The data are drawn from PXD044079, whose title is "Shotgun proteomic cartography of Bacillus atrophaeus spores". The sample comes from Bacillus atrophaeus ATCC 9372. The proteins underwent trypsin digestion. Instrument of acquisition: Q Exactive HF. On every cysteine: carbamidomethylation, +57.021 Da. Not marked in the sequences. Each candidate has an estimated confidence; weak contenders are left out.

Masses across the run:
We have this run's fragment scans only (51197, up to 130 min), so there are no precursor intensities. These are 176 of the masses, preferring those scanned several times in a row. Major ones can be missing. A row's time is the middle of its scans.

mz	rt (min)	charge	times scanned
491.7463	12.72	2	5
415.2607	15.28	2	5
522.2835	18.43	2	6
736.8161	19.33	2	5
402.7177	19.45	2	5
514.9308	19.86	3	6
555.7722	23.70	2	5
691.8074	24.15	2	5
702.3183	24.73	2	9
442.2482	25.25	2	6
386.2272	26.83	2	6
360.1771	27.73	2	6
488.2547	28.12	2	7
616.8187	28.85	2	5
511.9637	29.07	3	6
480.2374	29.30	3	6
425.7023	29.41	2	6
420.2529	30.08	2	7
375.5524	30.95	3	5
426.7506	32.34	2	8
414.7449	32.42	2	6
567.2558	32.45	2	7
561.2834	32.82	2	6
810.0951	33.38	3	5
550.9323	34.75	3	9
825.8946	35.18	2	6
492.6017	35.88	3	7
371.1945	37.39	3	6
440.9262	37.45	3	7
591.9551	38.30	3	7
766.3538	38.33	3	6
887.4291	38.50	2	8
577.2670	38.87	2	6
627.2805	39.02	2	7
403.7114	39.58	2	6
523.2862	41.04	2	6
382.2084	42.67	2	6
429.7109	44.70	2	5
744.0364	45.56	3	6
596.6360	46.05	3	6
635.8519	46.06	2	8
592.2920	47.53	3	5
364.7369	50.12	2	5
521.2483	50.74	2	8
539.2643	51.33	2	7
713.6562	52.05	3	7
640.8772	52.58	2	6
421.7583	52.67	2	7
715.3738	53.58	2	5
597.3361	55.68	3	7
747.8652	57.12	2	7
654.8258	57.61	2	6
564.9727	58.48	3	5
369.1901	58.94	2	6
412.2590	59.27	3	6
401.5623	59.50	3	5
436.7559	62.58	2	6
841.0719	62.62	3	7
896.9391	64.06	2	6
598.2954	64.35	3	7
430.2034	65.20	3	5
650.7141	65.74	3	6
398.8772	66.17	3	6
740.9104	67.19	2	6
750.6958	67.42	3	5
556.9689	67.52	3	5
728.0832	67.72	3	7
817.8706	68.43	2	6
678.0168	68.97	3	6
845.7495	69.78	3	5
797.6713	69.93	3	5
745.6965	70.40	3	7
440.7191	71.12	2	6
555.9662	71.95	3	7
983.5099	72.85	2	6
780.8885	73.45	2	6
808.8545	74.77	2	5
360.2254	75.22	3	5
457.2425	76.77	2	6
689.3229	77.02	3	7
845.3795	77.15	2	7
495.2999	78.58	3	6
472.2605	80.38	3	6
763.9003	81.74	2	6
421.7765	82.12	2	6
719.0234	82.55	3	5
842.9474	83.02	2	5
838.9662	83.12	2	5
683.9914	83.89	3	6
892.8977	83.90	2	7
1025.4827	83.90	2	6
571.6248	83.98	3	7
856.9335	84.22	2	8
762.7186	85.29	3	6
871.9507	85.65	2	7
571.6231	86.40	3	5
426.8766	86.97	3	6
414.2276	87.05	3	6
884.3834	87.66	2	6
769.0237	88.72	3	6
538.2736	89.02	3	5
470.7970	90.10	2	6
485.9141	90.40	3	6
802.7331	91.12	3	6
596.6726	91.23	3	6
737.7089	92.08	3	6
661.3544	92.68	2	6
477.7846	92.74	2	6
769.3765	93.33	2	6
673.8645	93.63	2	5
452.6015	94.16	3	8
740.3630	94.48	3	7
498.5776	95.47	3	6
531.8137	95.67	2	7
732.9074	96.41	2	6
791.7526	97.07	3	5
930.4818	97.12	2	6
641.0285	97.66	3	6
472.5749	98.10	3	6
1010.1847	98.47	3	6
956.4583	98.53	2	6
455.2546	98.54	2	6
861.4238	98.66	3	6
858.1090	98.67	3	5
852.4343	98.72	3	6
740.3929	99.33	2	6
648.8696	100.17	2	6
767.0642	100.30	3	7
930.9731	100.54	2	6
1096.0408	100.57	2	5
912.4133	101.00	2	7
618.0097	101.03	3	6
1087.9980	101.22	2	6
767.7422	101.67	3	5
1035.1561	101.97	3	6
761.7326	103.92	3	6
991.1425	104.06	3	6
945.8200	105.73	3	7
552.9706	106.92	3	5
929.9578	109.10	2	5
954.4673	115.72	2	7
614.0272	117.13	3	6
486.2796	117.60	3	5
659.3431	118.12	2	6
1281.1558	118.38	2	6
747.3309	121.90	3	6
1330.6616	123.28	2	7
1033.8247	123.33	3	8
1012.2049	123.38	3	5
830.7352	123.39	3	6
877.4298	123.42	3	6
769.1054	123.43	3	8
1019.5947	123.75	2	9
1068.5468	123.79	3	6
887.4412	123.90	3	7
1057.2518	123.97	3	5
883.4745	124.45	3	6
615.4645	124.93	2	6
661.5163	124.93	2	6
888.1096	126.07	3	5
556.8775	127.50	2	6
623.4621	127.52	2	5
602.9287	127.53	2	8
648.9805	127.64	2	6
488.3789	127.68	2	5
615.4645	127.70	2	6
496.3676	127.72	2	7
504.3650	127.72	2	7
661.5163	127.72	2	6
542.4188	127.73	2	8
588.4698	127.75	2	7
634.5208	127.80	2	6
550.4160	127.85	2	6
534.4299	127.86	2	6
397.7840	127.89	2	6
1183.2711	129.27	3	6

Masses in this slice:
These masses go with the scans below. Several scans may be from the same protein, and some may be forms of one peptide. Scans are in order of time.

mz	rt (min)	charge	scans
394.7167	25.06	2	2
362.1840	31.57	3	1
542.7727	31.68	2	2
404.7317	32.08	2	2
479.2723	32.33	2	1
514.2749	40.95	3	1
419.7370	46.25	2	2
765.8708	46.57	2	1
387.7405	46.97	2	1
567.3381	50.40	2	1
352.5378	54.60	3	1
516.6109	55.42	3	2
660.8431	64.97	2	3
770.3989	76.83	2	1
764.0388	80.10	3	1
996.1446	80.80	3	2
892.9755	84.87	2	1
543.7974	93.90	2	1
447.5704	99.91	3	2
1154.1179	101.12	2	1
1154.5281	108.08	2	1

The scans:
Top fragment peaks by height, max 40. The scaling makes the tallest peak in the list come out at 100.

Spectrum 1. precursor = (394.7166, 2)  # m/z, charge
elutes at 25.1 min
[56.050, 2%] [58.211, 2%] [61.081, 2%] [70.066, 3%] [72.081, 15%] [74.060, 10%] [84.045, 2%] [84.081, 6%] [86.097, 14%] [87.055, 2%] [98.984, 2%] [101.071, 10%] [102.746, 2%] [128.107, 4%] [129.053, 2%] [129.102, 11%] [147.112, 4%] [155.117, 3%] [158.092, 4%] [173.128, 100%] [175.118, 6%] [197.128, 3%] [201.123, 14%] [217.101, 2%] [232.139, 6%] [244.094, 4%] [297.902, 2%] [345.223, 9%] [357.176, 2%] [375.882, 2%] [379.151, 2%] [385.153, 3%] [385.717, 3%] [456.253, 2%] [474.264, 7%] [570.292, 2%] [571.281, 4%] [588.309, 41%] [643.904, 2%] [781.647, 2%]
What each peak is: 175.118 y1; 232.139 y2; 345.223 y3; 474.264 y4; 588.309 y5; 201.123 b2; 158.092 y1-NH3; 456.253 y4-H2O; 570.292 y5-H2O; 571.281 y5-NH3; 74.060 a1; 173.128 a2; 244.094 internal-NE; 357.176 internal-NEL; 72.081 V immonium; 84.045 E-H2O immonium; 86.097 L/I immonium; 87.055 N immonium
Peptide candidates: {"TVNELGR": "very high"}

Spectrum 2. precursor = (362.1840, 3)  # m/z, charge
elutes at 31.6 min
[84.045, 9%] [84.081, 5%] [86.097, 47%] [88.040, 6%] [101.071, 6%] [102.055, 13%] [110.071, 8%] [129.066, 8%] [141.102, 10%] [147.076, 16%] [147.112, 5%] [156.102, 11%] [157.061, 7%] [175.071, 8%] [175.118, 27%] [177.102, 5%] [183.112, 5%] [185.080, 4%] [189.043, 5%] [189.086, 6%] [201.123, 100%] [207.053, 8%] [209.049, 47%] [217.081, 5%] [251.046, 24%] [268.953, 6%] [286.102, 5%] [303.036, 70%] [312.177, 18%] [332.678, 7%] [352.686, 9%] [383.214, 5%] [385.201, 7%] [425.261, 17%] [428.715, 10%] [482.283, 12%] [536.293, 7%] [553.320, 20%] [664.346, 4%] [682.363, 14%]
What each peak is: 175.118 y1; 312.177 y2; 425.261 y3; 553.320 y4; 682.363 y5; 385.201 y6^2; 428.715 y7^2; 536.293 y4-NH3; 664.346 y5-H2O; 332.678 y5-H2O^2; 88.040 a1; 201.123 a2; 147.076 internal-SS-CO; 157.061 internal-SS-H2O; 175.071 internal-SS; 189.086 internal-SE-CO; 217.081 internal-SE; 84.045 E-H2O immonium; 86.097 L/I immonium; 101.071 Q immonium; 102.055 E immonium; 110.071 H immonium
Peptide candidates: {"DISSEQLHR": "very high"}

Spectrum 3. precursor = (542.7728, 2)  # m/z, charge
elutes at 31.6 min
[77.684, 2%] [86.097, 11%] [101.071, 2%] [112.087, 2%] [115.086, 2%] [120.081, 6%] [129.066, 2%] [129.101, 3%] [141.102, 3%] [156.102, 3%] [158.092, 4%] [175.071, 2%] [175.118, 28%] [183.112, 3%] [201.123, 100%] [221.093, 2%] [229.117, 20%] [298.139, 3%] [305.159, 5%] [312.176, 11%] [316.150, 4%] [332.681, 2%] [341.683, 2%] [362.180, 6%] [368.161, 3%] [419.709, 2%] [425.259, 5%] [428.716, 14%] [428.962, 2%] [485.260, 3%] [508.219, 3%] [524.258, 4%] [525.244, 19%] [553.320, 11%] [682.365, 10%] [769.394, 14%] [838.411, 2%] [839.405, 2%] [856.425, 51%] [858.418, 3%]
The same neutral mass as scan 2, in a different charge state and at about the same time. Recurring here: that scan's y1, y2, y3, y4, y5 and y7^2.
What each peak is: 175.118 y1; 312.176 y2; 425.259 y3; 553.320 y4; 682.365 y5; 341.683 y5^2; 769.394 y6; 856.425 y7; 428.716 y7^2; 485.260 y8^2; 229.117 b2; 316.150 b3; 158.092 y1-NH3; 332.681 y5-H2O^2; 838.411 y7-H2O; 839.405 y7-NH3; 419.709 y7-H2O^2; 298.139 b3-H2O; 201.123 a2; 175.071 internal-SS; 86.097 L/I immonium; 101.071 Q immonium; 112.087 R-NH3 immonium
Peptide candidates: {"DISSEQLHR": "very high"}

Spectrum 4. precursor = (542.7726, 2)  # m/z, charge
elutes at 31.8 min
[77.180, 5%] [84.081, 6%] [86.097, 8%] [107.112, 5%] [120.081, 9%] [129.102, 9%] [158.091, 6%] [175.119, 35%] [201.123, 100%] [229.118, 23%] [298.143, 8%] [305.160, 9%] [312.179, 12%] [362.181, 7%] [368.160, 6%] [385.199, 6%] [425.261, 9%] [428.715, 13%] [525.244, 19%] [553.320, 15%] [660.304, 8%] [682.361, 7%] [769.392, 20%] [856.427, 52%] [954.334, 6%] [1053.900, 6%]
The same precursor as scan 3 and at about the same time. Shared peaks include that scan's y1, y2, y3, y4, y5, y6, y7 and y7^2.
What each peak is: 175.119 y1; 312.179 y2; 425.261 y3; 553.320 y4; 682.361 y5; 769.392 y6; 385.199 y6^2; 856.427 y7; 428.715 y7^2; 229.118 b2; 158.091 y1-NH3; 298.143 b3-H2O; 201.123 a2; 86.097 L/I immonium
Peptide candidates: {"DISSEQLHR": "very high"}

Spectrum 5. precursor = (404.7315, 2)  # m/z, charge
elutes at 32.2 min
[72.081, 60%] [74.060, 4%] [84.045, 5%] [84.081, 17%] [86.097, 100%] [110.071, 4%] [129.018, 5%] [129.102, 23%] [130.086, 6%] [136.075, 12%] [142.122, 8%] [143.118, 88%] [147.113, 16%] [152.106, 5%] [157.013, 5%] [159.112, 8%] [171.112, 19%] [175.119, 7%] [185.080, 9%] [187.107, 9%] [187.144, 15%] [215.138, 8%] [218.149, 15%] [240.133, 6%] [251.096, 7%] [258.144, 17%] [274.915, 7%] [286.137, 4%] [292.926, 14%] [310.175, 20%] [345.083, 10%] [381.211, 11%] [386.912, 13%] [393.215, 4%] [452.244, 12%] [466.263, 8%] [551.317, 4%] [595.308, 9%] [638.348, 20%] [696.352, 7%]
What each peak is: 147.113 y1; 218.149 y2; 381.211 y3; 452.244 y4; 551.317 y5; 638.348 y6; 171.112 b2; 258.144 b3; 129.102 y1-H2O; 130.086 y1-NH3; 240.133 b3-H2O; 143.118 a2; 159.112 internal-VS-CO; 187.107 internal-VS; 72.081 V immonium; 84.081 K-NH3 immonium; 136.075 Y immonium
Peptide candidates: {"AVSVAYAK": "very high"}

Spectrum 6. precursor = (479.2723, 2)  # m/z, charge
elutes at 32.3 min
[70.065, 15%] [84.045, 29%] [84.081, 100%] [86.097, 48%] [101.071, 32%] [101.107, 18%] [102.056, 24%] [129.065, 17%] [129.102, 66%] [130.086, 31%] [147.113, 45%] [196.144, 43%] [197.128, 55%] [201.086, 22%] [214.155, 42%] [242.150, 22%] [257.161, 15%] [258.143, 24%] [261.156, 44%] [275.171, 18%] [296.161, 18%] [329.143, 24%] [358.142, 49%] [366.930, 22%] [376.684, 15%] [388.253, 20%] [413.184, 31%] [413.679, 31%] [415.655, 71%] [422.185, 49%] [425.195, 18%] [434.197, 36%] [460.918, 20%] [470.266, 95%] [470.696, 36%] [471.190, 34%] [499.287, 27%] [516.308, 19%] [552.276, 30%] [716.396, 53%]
What each peak is: 147.113 y1; 275.171 y2; 388.253 y3; 516.308 y4; 716.396 y6; 242.150 b2; 129.102 y1-H2O; 130.086 y1-NH3; 257.161 y2-H2O; 258.143 y2-NH3; 499.287 y4-NH3; 296.161 b3-NH3; 552.276 b5-H2O; 101.071 a1; 214.155 a2; 470.266 p-H2O^2; 329.143 internal-AEQ; 84.045 E-H2O immonium; 84.081 K-NH3 immonium; 86.097 L/I immonium; 101.107 K immonium; 102.056 E immonium
Peptide candidates: {"QIAEQLQK": "very high"}

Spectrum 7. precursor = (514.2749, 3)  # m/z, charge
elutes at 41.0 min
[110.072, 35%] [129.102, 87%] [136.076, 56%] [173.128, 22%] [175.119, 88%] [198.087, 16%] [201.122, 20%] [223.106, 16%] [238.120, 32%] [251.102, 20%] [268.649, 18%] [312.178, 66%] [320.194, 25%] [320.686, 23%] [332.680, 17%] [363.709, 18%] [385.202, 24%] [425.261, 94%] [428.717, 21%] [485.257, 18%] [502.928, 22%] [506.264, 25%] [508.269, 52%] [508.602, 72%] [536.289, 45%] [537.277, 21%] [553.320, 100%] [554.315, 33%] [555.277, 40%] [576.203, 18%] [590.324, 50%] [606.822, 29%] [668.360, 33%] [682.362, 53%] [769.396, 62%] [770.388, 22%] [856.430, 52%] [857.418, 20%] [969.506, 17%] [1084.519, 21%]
Against scan 3, the neutral mass is about 456.27 Da heavier. The peaks in common include scan 3's y2, y3, y4, y5, y6, y7, y7^2 and y8^2.
What each peak is: 175.119 y1; 312.178 y2; 425.261 y3; 553.320 y4; 682.362 y5; 769.396 y6; 385.202 y6^2; 856.430 y7; 428.717 y7^2; 969.506 y8; 485.257 y8^2; 606.822 y10^2; 536.289 y4-NH3; 268.649 y4-NH3^2; 332.680 y5-H2O^2; 198.087 b2-H2O; 555.277 b5-NH3; 668.360 b6-NH3; 508.269 p-H2O^3; 508.602 p-NH3^3; 173.128 internal-SI-CO; 201.122 internal-SI; 110.072 H immonium
Peptide candidates: {"QSIKDISSEQLHR": "very high"}

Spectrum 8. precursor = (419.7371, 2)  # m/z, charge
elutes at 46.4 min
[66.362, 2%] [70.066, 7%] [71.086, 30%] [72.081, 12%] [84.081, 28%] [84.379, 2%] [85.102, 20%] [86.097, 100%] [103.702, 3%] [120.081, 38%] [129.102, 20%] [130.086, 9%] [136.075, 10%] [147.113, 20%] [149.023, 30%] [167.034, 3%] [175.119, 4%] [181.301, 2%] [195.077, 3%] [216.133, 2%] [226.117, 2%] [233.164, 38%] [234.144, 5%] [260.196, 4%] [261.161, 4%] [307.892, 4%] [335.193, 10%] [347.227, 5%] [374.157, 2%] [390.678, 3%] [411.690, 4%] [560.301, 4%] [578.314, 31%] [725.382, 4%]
What each peak is: 147.113 y1; 234.144 y2; 335.193 y3; 578.314 y6; 725.382 y7; 261.161 b2; 129.102 y1-H2O; 130.086 y1-NH3; 216.133 y2-H2O; 560.301 y6-H2O; 233.164 a2; 72.081 V immonium; 84.081 K-NH3 immonium; 86.097 L/I immonium; 120.081 F immonium
Peptide candidates: {"LFGSVTSK": "very high"}

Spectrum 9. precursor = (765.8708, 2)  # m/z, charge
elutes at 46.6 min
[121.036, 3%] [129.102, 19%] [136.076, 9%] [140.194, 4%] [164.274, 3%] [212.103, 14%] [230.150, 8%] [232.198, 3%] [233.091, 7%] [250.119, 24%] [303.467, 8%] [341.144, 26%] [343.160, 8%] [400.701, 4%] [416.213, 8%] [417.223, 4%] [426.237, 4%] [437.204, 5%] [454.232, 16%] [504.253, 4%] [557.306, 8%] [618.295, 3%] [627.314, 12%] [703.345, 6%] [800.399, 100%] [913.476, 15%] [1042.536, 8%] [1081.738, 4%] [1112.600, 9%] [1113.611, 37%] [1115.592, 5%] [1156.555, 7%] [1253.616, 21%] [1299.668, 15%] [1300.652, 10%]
What each peak is: 417.223 y3; 504.253 y4; 703.345 y6; 800.399 y7; 400.701 y7^2; 913.476 y8; 1042.536 y9; 1156.555 y10; 1253.616 y11; 627.314 y11^2; 250.119 a2; 212.103 internal-PN; 341.144 internal-PNE; 136.076 Y immonium
Peptide candidates: {"NYPNELPAQSQNR": "very high"}

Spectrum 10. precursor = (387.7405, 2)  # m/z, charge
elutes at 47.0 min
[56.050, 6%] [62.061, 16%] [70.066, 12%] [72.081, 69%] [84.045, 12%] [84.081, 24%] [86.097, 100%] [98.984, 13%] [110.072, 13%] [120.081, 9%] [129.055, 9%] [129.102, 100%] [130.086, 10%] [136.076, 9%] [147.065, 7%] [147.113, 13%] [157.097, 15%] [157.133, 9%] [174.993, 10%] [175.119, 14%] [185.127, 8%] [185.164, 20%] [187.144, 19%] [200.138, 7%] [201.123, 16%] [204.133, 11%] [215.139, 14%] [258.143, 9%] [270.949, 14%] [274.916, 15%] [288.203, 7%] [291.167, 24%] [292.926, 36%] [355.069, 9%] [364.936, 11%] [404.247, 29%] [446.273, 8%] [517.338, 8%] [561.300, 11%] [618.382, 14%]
What each peak is: 147.113 y1; 204.133 y2; 291.167 y3; 404.247 y4; 517.338 y5; 618.382 y6; 157.097 b2; 258.143 b3; 130.086 y1-NH3; 129.102 a2; 187.144 internal-TI-CO; 201.123 internal-VT; 215.139 internal-TI; 72.081 V immonium; 84.081 K-NH3 immonium; 86.097 L/I immonium
Peptide candidates: {"GVTILSGK": "very high"}

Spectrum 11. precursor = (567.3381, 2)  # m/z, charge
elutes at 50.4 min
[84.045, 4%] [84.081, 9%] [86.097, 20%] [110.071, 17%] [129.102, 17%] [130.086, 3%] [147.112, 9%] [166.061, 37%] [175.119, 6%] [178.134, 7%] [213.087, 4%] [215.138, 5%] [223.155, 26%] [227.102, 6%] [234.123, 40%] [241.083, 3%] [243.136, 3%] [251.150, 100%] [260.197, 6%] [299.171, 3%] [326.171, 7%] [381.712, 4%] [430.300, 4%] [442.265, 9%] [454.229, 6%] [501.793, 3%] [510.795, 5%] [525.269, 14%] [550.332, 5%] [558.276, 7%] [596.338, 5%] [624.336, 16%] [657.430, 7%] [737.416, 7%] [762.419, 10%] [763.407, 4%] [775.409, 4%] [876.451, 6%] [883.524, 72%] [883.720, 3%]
What each peak is: 147.112 y1; 260.197 y2; 430.300 y4; 657.430 y6; 883.524 y8; 442.265 y8^2; 510.795 y9^2; 251.150 b2; 775.409 b7; 129.102 y1-H2O; 130.086 y1-NH3; 501.793 y9-H2O^2; 223.155 a2; 227.102 internal-PE; 299.171 internal-VQA; 326.171 internal-PEV; 454.229 internal-PEVQ; 525.269 internal-PEVQA; 624.336 internal-PEVQAV; 84.045 E-H2O immonium; 84.081 K-NH3 immonium; 86.097 L/I immonium; 110.071 H immonium
Peptide candidates: {"LHPEVQAVLK": "very high"}

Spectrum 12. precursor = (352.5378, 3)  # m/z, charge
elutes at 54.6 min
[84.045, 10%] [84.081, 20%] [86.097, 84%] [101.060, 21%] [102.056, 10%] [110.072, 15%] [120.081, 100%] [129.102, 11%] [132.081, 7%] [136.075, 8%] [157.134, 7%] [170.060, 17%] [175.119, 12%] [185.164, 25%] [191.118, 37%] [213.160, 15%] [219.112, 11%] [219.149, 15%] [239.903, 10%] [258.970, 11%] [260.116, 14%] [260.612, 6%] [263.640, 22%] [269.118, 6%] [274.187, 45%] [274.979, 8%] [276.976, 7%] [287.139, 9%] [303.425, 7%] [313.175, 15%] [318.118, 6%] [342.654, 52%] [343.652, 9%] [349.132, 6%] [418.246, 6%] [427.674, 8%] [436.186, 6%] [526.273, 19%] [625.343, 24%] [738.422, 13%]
What each peak is: 175.119 y1; 274.187 y2; 526.273 y4; 263.640 y4^2; 625.343 y5; 313.175 y5^2; 738.422 y6; 219.112 b2; 191.118 a2; 185.164 internal-VI-CO; 213.160 internal-VI; 86.097 L/I immonium; 110.072 H immonium; 120.081 F immonium
Peptide candidates: {"AFVIVHDVR": "very high"}

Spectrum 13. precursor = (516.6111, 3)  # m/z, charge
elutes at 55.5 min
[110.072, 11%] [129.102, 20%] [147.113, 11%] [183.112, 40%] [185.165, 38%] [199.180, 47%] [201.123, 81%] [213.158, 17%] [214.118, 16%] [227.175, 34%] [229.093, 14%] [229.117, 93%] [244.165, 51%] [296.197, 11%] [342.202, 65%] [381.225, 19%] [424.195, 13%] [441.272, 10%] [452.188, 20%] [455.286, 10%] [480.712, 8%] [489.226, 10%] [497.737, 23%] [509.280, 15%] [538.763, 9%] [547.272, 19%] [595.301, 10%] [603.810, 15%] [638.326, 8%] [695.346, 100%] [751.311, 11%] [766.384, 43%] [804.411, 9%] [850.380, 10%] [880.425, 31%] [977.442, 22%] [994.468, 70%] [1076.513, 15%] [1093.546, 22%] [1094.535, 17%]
What each peak is: 147.113 y1; 244.165 y2; 381.225 y3; 509.280 y4; 638.326 y5; 695.346 y6; 766.384 y7; 880.425 y8; 994.468 y9; 497.737 y9^2; 1093.546 y10; 547.272 y10^2; 603.810 y11^2; 229.117 b2; 342.202 b3; 455.286 b4; 129.102 y1-H2O; 977.442 y9-NH3; 489.226 y9-NH3^2; 1076.513 y10-NH3; 538.763 y10-NH3^2; 595.301 y11-NH3^2; 201.123 a2; 185.165 internal-LV-CO; 199.180 internal-IL-CO; 213.158 internal-LV; 214.118 internal-VN; 227.175 internal-IL; 229.093 internal-NN; 441.272 internal-DILV; 452.188 internal-GEQH; 110.072 H immonium
Peptide candidates: {"LDILVNNAGEQHPK": "very high"}

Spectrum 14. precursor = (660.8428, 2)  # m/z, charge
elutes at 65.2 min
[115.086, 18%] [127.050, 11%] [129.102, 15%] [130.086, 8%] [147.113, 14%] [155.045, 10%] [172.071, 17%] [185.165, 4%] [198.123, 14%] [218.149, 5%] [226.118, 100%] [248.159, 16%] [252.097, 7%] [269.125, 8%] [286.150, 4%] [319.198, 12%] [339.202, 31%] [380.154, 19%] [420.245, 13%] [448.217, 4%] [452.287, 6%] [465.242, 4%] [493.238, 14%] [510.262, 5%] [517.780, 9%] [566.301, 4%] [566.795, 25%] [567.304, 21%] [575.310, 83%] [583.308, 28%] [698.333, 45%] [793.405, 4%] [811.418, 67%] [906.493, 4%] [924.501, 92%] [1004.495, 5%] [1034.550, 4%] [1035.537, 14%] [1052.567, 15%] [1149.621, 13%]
What each peak is: 147.113 y1; 248.159 y2; 319.198 y3; 420.245 y4; 583.308 y5; 698.333 y6; 811.418 y7; 924.501 y8; 1052.567 y9; 1149.621 y10; 575.310 y10^2; 172.071 b2; 269.125 b3; 510.262 b5; 129.102 y1-H2O; 130.086 y1-NH3; 793.405 y7-H2O; 906.493 y8-H2O; 1034.550 y9-H2O; 1035.537 y9-NH3; 517.780 y9-H2O^2; 566.301 y10-H2O^2; 566.795 y10-NH3^2; 155.045 b2-NH3; 252.097 b3-NH3; 380.154 b4-NH3; 493.238 b5-NH3; 198.123 internal-PQ-CO; 226.118 internal-PQ; 339.202 internal-PQL; 452.287 internal-PQLI
Peptide candidates: {"GNPQLIDYTATK": "very high"}

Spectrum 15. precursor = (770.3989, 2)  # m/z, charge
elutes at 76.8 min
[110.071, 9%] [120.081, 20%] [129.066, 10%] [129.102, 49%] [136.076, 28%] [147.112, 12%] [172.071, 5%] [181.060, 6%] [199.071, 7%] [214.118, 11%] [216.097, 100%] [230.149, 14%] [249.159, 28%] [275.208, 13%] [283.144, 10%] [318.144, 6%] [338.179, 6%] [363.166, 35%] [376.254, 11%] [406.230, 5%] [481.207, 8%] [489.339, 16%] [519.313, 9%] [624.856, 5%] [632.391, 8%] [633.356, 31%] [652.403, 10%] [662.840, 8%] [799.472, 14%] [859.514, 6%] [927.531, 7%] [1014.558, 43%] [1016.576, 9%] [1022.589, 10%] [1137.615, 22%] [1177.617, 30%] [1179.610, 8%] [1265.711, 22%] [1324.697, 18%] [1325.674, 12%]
What each peak is: 147.112 y1; 275.208 y2; 376.254 y3; 489.339 y4; 652.403 y5; 799.472 y6; 927.531 y7; 1014.558 y8; 1177.617 y9; 1324.697 y10; 662.840 y10^2; 216.097 b2; 363.166 b3; 129.102 y1-H2O; 199.071 b2-NH3; 230.149 internal-TK; 120.081 F immonium; 136.076 Y immonium
Peptide candidates: {"TNFYSQFYLTKK": "very high"}

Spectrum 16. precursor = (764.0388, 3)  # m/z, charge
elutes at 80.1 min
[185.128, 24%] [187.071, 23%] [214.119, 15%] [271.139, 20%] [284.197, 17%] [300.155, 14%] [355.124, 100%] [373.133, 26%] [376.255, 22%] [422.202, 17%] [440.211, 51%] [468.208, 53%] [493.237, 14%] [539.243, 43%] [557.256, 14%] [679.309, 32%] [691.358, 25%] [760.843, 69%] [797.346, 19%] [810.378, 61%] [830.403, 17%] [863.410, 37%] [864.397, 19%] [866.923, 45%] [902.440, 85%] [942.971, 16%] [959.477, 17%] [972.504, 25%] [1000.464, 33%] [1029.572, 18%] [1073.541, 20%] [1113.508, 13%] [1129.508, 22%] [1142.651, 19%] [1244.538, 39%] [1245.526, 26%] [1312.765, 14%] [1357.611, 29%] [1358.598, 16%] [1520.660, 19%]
What each peak is: 376.255 y3; 691.358 y6; 863.410 y8; 1000.464 y9; 1129.508 y10; 1244.538 y11; 1357.611 y12; 679.309 y12^2; 1520.660 y13; 760.843 y13^2; 810.378 y14^2; 866.923 y15^2; 902.440 y16^2; 187.071 b2; 373.133 b4; 557.256 b6; 355.124 b4-H2O; 468.208 b5-H2O; 539.243 b6-H2O; 185.128 internal-IA; 284.197 internal-AIV; 300.155 internal-ADI
Peptide candidates: {"EGADIAIVYLDEHGDAEDTKK isolated at M+1": "very high"}

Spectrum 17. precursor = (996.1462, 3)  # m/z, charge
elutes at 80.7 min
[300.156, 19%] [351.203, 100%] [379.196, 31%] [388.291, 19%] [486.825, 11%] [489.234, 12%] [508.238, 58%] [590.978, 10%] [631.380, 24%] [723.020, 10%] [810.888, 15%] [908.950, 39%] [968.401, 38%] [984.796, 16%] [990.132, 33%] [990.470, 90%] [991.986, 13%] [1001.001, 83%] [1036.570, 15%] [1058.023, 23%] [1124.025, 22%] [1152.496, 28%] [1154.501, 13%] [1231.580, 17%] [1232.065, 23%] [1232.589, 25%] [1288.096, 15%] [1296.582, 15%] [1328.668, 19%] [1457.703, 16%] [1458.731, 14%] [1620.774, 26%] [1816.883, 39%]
What each peak is: 388.291 y3; 631.380 y6; 1036.570 y9; 1328.668 y11; 1457.703 y12; 1620.774 y13; 810.888 y13^2; 1816.883 y15; 908.950 y15^2; 1001.001 y17^2; 1058.023 y18^2; 1231.580 y21^2; 991.986 y17-H2O^2; 379.196 b4-NH3; 508.238 b5-NH3; 968.401 b9-H2O; 1152.496 b11-H2O; 990.132 p-H2O^3; 990.470 p-NH3^3; 489.234 internal-PVYE
Peptide candidates: {"QPGIESEMNPSPVYEYENYKGADKLK": "high"}

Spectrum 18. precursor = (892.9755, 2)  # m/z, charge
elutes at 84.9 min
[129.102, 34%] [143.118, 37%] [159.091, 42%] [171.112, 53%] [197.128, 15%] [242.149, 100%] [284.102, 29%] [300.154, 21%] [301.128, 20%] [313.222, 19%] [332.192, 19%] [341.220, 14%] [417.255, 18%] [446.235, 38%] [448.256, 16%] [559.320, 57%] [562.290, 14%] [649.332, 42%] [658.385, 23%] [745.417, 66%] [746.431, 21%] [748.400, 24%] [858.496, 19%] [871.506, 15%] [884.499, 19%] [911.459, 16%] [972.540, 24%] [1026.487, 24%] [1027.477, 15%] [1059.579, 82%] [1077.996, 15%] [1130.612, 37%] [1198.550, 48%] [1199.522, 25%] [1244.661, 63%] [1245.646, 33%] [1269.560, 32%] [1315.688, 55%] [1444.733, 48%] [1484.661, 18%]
What each peak is: 332.192 y3; 446.235 y4; 559.320 y5; 658.385 y6; 745.417 y7; 858.496 y8; 972.540 y9; 1059.579 y10; 1130.612 y11; 1244.661 y12; 1315.688 y13; 1444.733 y14; 171.112 b2; 242.149 b3; 341.220 b4; 129.102 y1-H2O; 143.118 a2; 313.222 a4; 300.154 internal-AVE
Peptide candidates: {"GLAVEANASNISVLNGQK": "very high"}
Likely also present: WNTNAGDDYVSNGPFK [z=2] - 301.128 b2; 448.256 y4; 649.332 y6; 748.400 y7; 911.459 y8; 1026.487 y9; 1484.661 y14

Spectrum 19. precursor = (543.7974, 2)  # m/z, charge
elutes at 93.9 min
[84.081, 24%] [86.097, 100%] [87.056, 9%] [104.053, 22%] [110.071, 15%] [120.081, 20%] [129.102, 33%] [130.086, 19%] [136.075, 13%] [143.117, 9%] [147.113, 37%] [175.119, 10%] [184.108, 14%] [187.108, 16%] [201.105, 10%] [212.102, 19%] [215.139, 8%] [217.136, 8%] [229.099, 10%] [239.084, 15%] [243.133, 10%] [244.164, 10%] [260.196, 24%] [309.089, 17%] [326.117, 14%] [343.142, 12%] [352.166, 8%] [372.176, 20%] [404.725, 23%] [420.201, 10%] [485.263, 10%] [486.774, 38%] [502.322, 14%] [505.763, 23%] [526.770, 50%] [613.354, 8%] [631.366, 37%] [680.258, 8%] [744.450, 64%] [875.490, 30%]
What each peak is: 147.113 y1; 260.196 y2; 502.322 y4; 631.366 y5; 744.450 y6; 875.490 y7; 486.774 y8^2; 212.102 b2; 343.142 b3; 129.102 y1-H2O; 130.086 y1-NH3; 613.354 y5-H2O; 326.117 b3-NH3; 87.056 a1; 184.108 a2; 201.105 internal-PM-CO; 215.139 internal-IE-CO; 229.099 internal-PM; 243.133 internal-IE; 372.176 internal-IEE; 485.263 internal-IEEI; 84.081 K-NH3 immonium; 86.097 L/I immonium; 104.053 M immonium
Peptide candidates: {"NPMIEEILK": "very high"}

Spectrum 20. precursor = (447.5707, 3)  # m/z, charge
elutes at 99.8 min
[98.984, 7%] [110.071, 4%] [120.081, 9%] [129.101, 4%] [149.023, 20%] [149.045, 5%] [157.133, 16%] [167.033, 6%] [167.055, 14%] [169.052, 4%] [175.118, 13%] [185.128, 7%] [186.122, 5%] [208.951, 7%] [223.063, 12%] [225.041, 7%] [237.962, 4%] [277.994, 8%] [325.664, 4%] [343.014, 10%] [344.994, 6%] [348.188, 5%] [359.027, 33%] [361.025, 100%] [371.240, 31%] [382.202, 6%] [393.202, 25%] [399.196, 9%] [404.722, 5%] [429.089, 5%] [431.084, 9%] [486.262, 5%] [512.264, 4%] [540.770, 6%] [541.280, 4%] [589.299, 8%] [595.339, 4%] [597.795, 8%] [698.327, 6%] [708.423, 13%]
What each peak is: none
Peptide candidates: unknown

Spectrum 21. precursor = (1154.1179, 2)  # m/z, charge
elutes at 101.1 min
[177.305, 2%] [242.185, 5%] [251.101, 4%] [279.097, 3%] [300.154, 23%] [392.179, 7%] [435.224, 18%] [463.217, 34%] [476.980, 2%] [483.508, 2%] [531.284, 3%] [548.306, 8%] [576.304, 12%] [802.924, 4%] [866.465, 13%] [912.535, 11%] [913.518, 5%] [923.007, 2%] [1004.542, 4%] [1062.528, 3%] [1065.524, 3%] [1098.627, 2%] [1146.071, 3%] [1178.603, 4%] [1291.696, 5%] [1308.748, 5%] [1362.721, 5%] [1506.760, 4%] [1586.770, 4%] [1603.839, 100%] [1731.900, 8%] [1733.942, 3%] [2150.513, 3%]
What each peak is: 1065.524 y9; 1178.603 y10; 1291.696 y11; 1362.721 y12; 1603.839 y15; 866.465 y16^2; 923.007 y17^2; 1004.542 y18^2; 300.154 b3; 463.217 b4; 576.304 b5; 435.224 a4; 548.306 a5; 242.185 internal-LK; 251.101 internal-DY-CO; 279.097 internal-DY; 392.179 internal-IDY
Peptide candidates: {"AIDYLKPGSAIINTTSINPYR": "high"}

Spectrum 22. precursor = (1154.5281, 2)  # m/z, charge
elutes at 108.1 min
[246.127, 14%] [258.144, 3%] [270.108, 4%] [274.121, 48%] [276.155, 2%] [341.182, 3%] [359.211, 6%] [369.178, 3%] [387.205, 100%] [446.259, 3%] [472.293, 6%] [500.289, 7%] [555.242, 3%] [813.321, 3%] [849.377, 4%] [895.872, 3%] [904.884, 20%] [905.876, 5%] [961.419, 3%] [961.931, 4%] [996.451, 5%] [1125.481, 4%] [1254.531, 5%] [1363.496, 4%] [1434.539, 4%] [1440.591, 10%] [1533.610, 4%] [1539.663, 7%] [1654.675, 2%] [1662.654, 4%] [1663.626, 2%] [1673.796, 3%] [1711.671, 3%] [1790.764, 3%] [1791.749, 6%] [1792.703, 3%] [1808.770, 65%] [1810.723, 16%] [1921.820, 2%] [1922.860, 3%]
What each peak is: 276.155 y2; 446.259 y4; 849.377 y7; 996.451 y8; 1125.481 y9; 1254.531 y10; 1440.591 y12; 1539.663 y13; 1654.675 y14; 1808.770 y16; 904.884 y16^2; 1921.820 y17; 961.419 y17^2; 274.121 b2; 387.205 b3; 500.289 b4; 258.144 y2-H2O; 1790.764 y16-H2O; 1791.749 y16-NH3; 895.872 y16-H2O^2; 246.127 a2; 359.211 a3; 472.293 a4; 270.108 internal-PGD; 369.178 internal-PGDV; 555.242 internal-PGDVGE
Peptide candidates: {"CLLIPGDVGEEEFCNEAVEK": "very high"}

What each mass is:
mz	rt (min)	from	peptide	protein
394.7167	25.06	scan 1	TVNELGR	Short chain dehydrogenase (A0ABN3ZJG4)
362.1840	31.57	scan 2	DISSEQLHR	Short chain dehydrogenase (A0ABN3ZJG4)
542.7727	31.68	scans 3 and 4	DISSEQLHR	Short chain dehydrogenase (A0ABN3ZJG4)
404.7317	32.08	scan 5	AVSVAYAK	Short chain dehydrogenase (A0ABN3ZJG4)
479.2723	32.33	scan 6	QIAEQLQK	rplI
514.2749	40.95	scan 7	QSIKDISSEQLHR	Short chain dehydrogenase (A0ABN3ZJG4)
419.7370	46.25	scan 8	LFGSVTSK	rplI
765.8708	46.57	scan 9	NYPNELPAQSQNR	Short chain dehydrogenase (A0ABN3ZJG4)
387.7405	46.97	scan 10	GVTILSGK	Efflux transporter (A0ABM5M2E5)
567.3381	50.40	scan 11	LHPEVQAVLK	rplI
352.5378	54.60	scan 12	AFVIVHDVR	Efflux transporter (A0ABM5M2E5)
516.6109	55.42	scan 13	LDILVNNAGEQHPK	Short chain dehydrogenase (A0ABN3ZJG4)
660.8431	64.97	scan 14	GNPQLIDYTATK	Short chain dehydrogenase (A0ABN3ZJG4)
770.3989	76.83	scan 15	TNFYSQFYLTKK	Short chain dehydrogenase (A0ABN3ZJG4)
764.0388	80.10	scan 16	EGADIAIVYLDEHGDAEDTKK isolated at M+1	Short chain dehydrogenase (A0ABN3ZJG4)
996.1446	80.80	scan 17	QPGIESEMNPSPVYEYENYKGADKLK	Short chain dehydrogenase (A0ABN3ZJG4)
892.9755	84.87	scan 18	GLAVEANASNISVLNGQK	rplI
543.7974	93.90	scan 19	NPMIEEILK	rbgA
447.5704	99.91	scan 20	unknown	-
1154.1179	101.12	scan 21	AIDYLKPGSAIINTTSINPYR	Short chain dehydrogenase (A0ABN3ZJG4)
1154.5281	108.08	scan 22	CLLIPGDVGEEEFCNEAVEK	Short chain dehydrogenase (A0ABN3ZJG4)

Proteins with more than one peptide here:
- Scans 1, 2, 3, 4, 5, 7, 9, 13, 14, 15, 16, 17, 21 and 22: 12 peptides of Short chain dehydrogenase (BATR1942_20815, A0ABN3ZJG4). These scans cover residues 3-41, 57-85, 94-147 and 151-195 of its 286 residues.
- Scans 6, 8, 11 and 18: 4 peptides of Large ribosomal subunit protein bL9 (rplI, A0ABM5M3A5). These scans cover residues 34-51, 89-104 and 133-142 of its 149 residues.
- Scans 10 and 12: 2 peptides of Efflux transporter (BATR1942_17385, A0ABM5M2E5). These scans cover residues 217-224 and 258-266 of its 278 residues.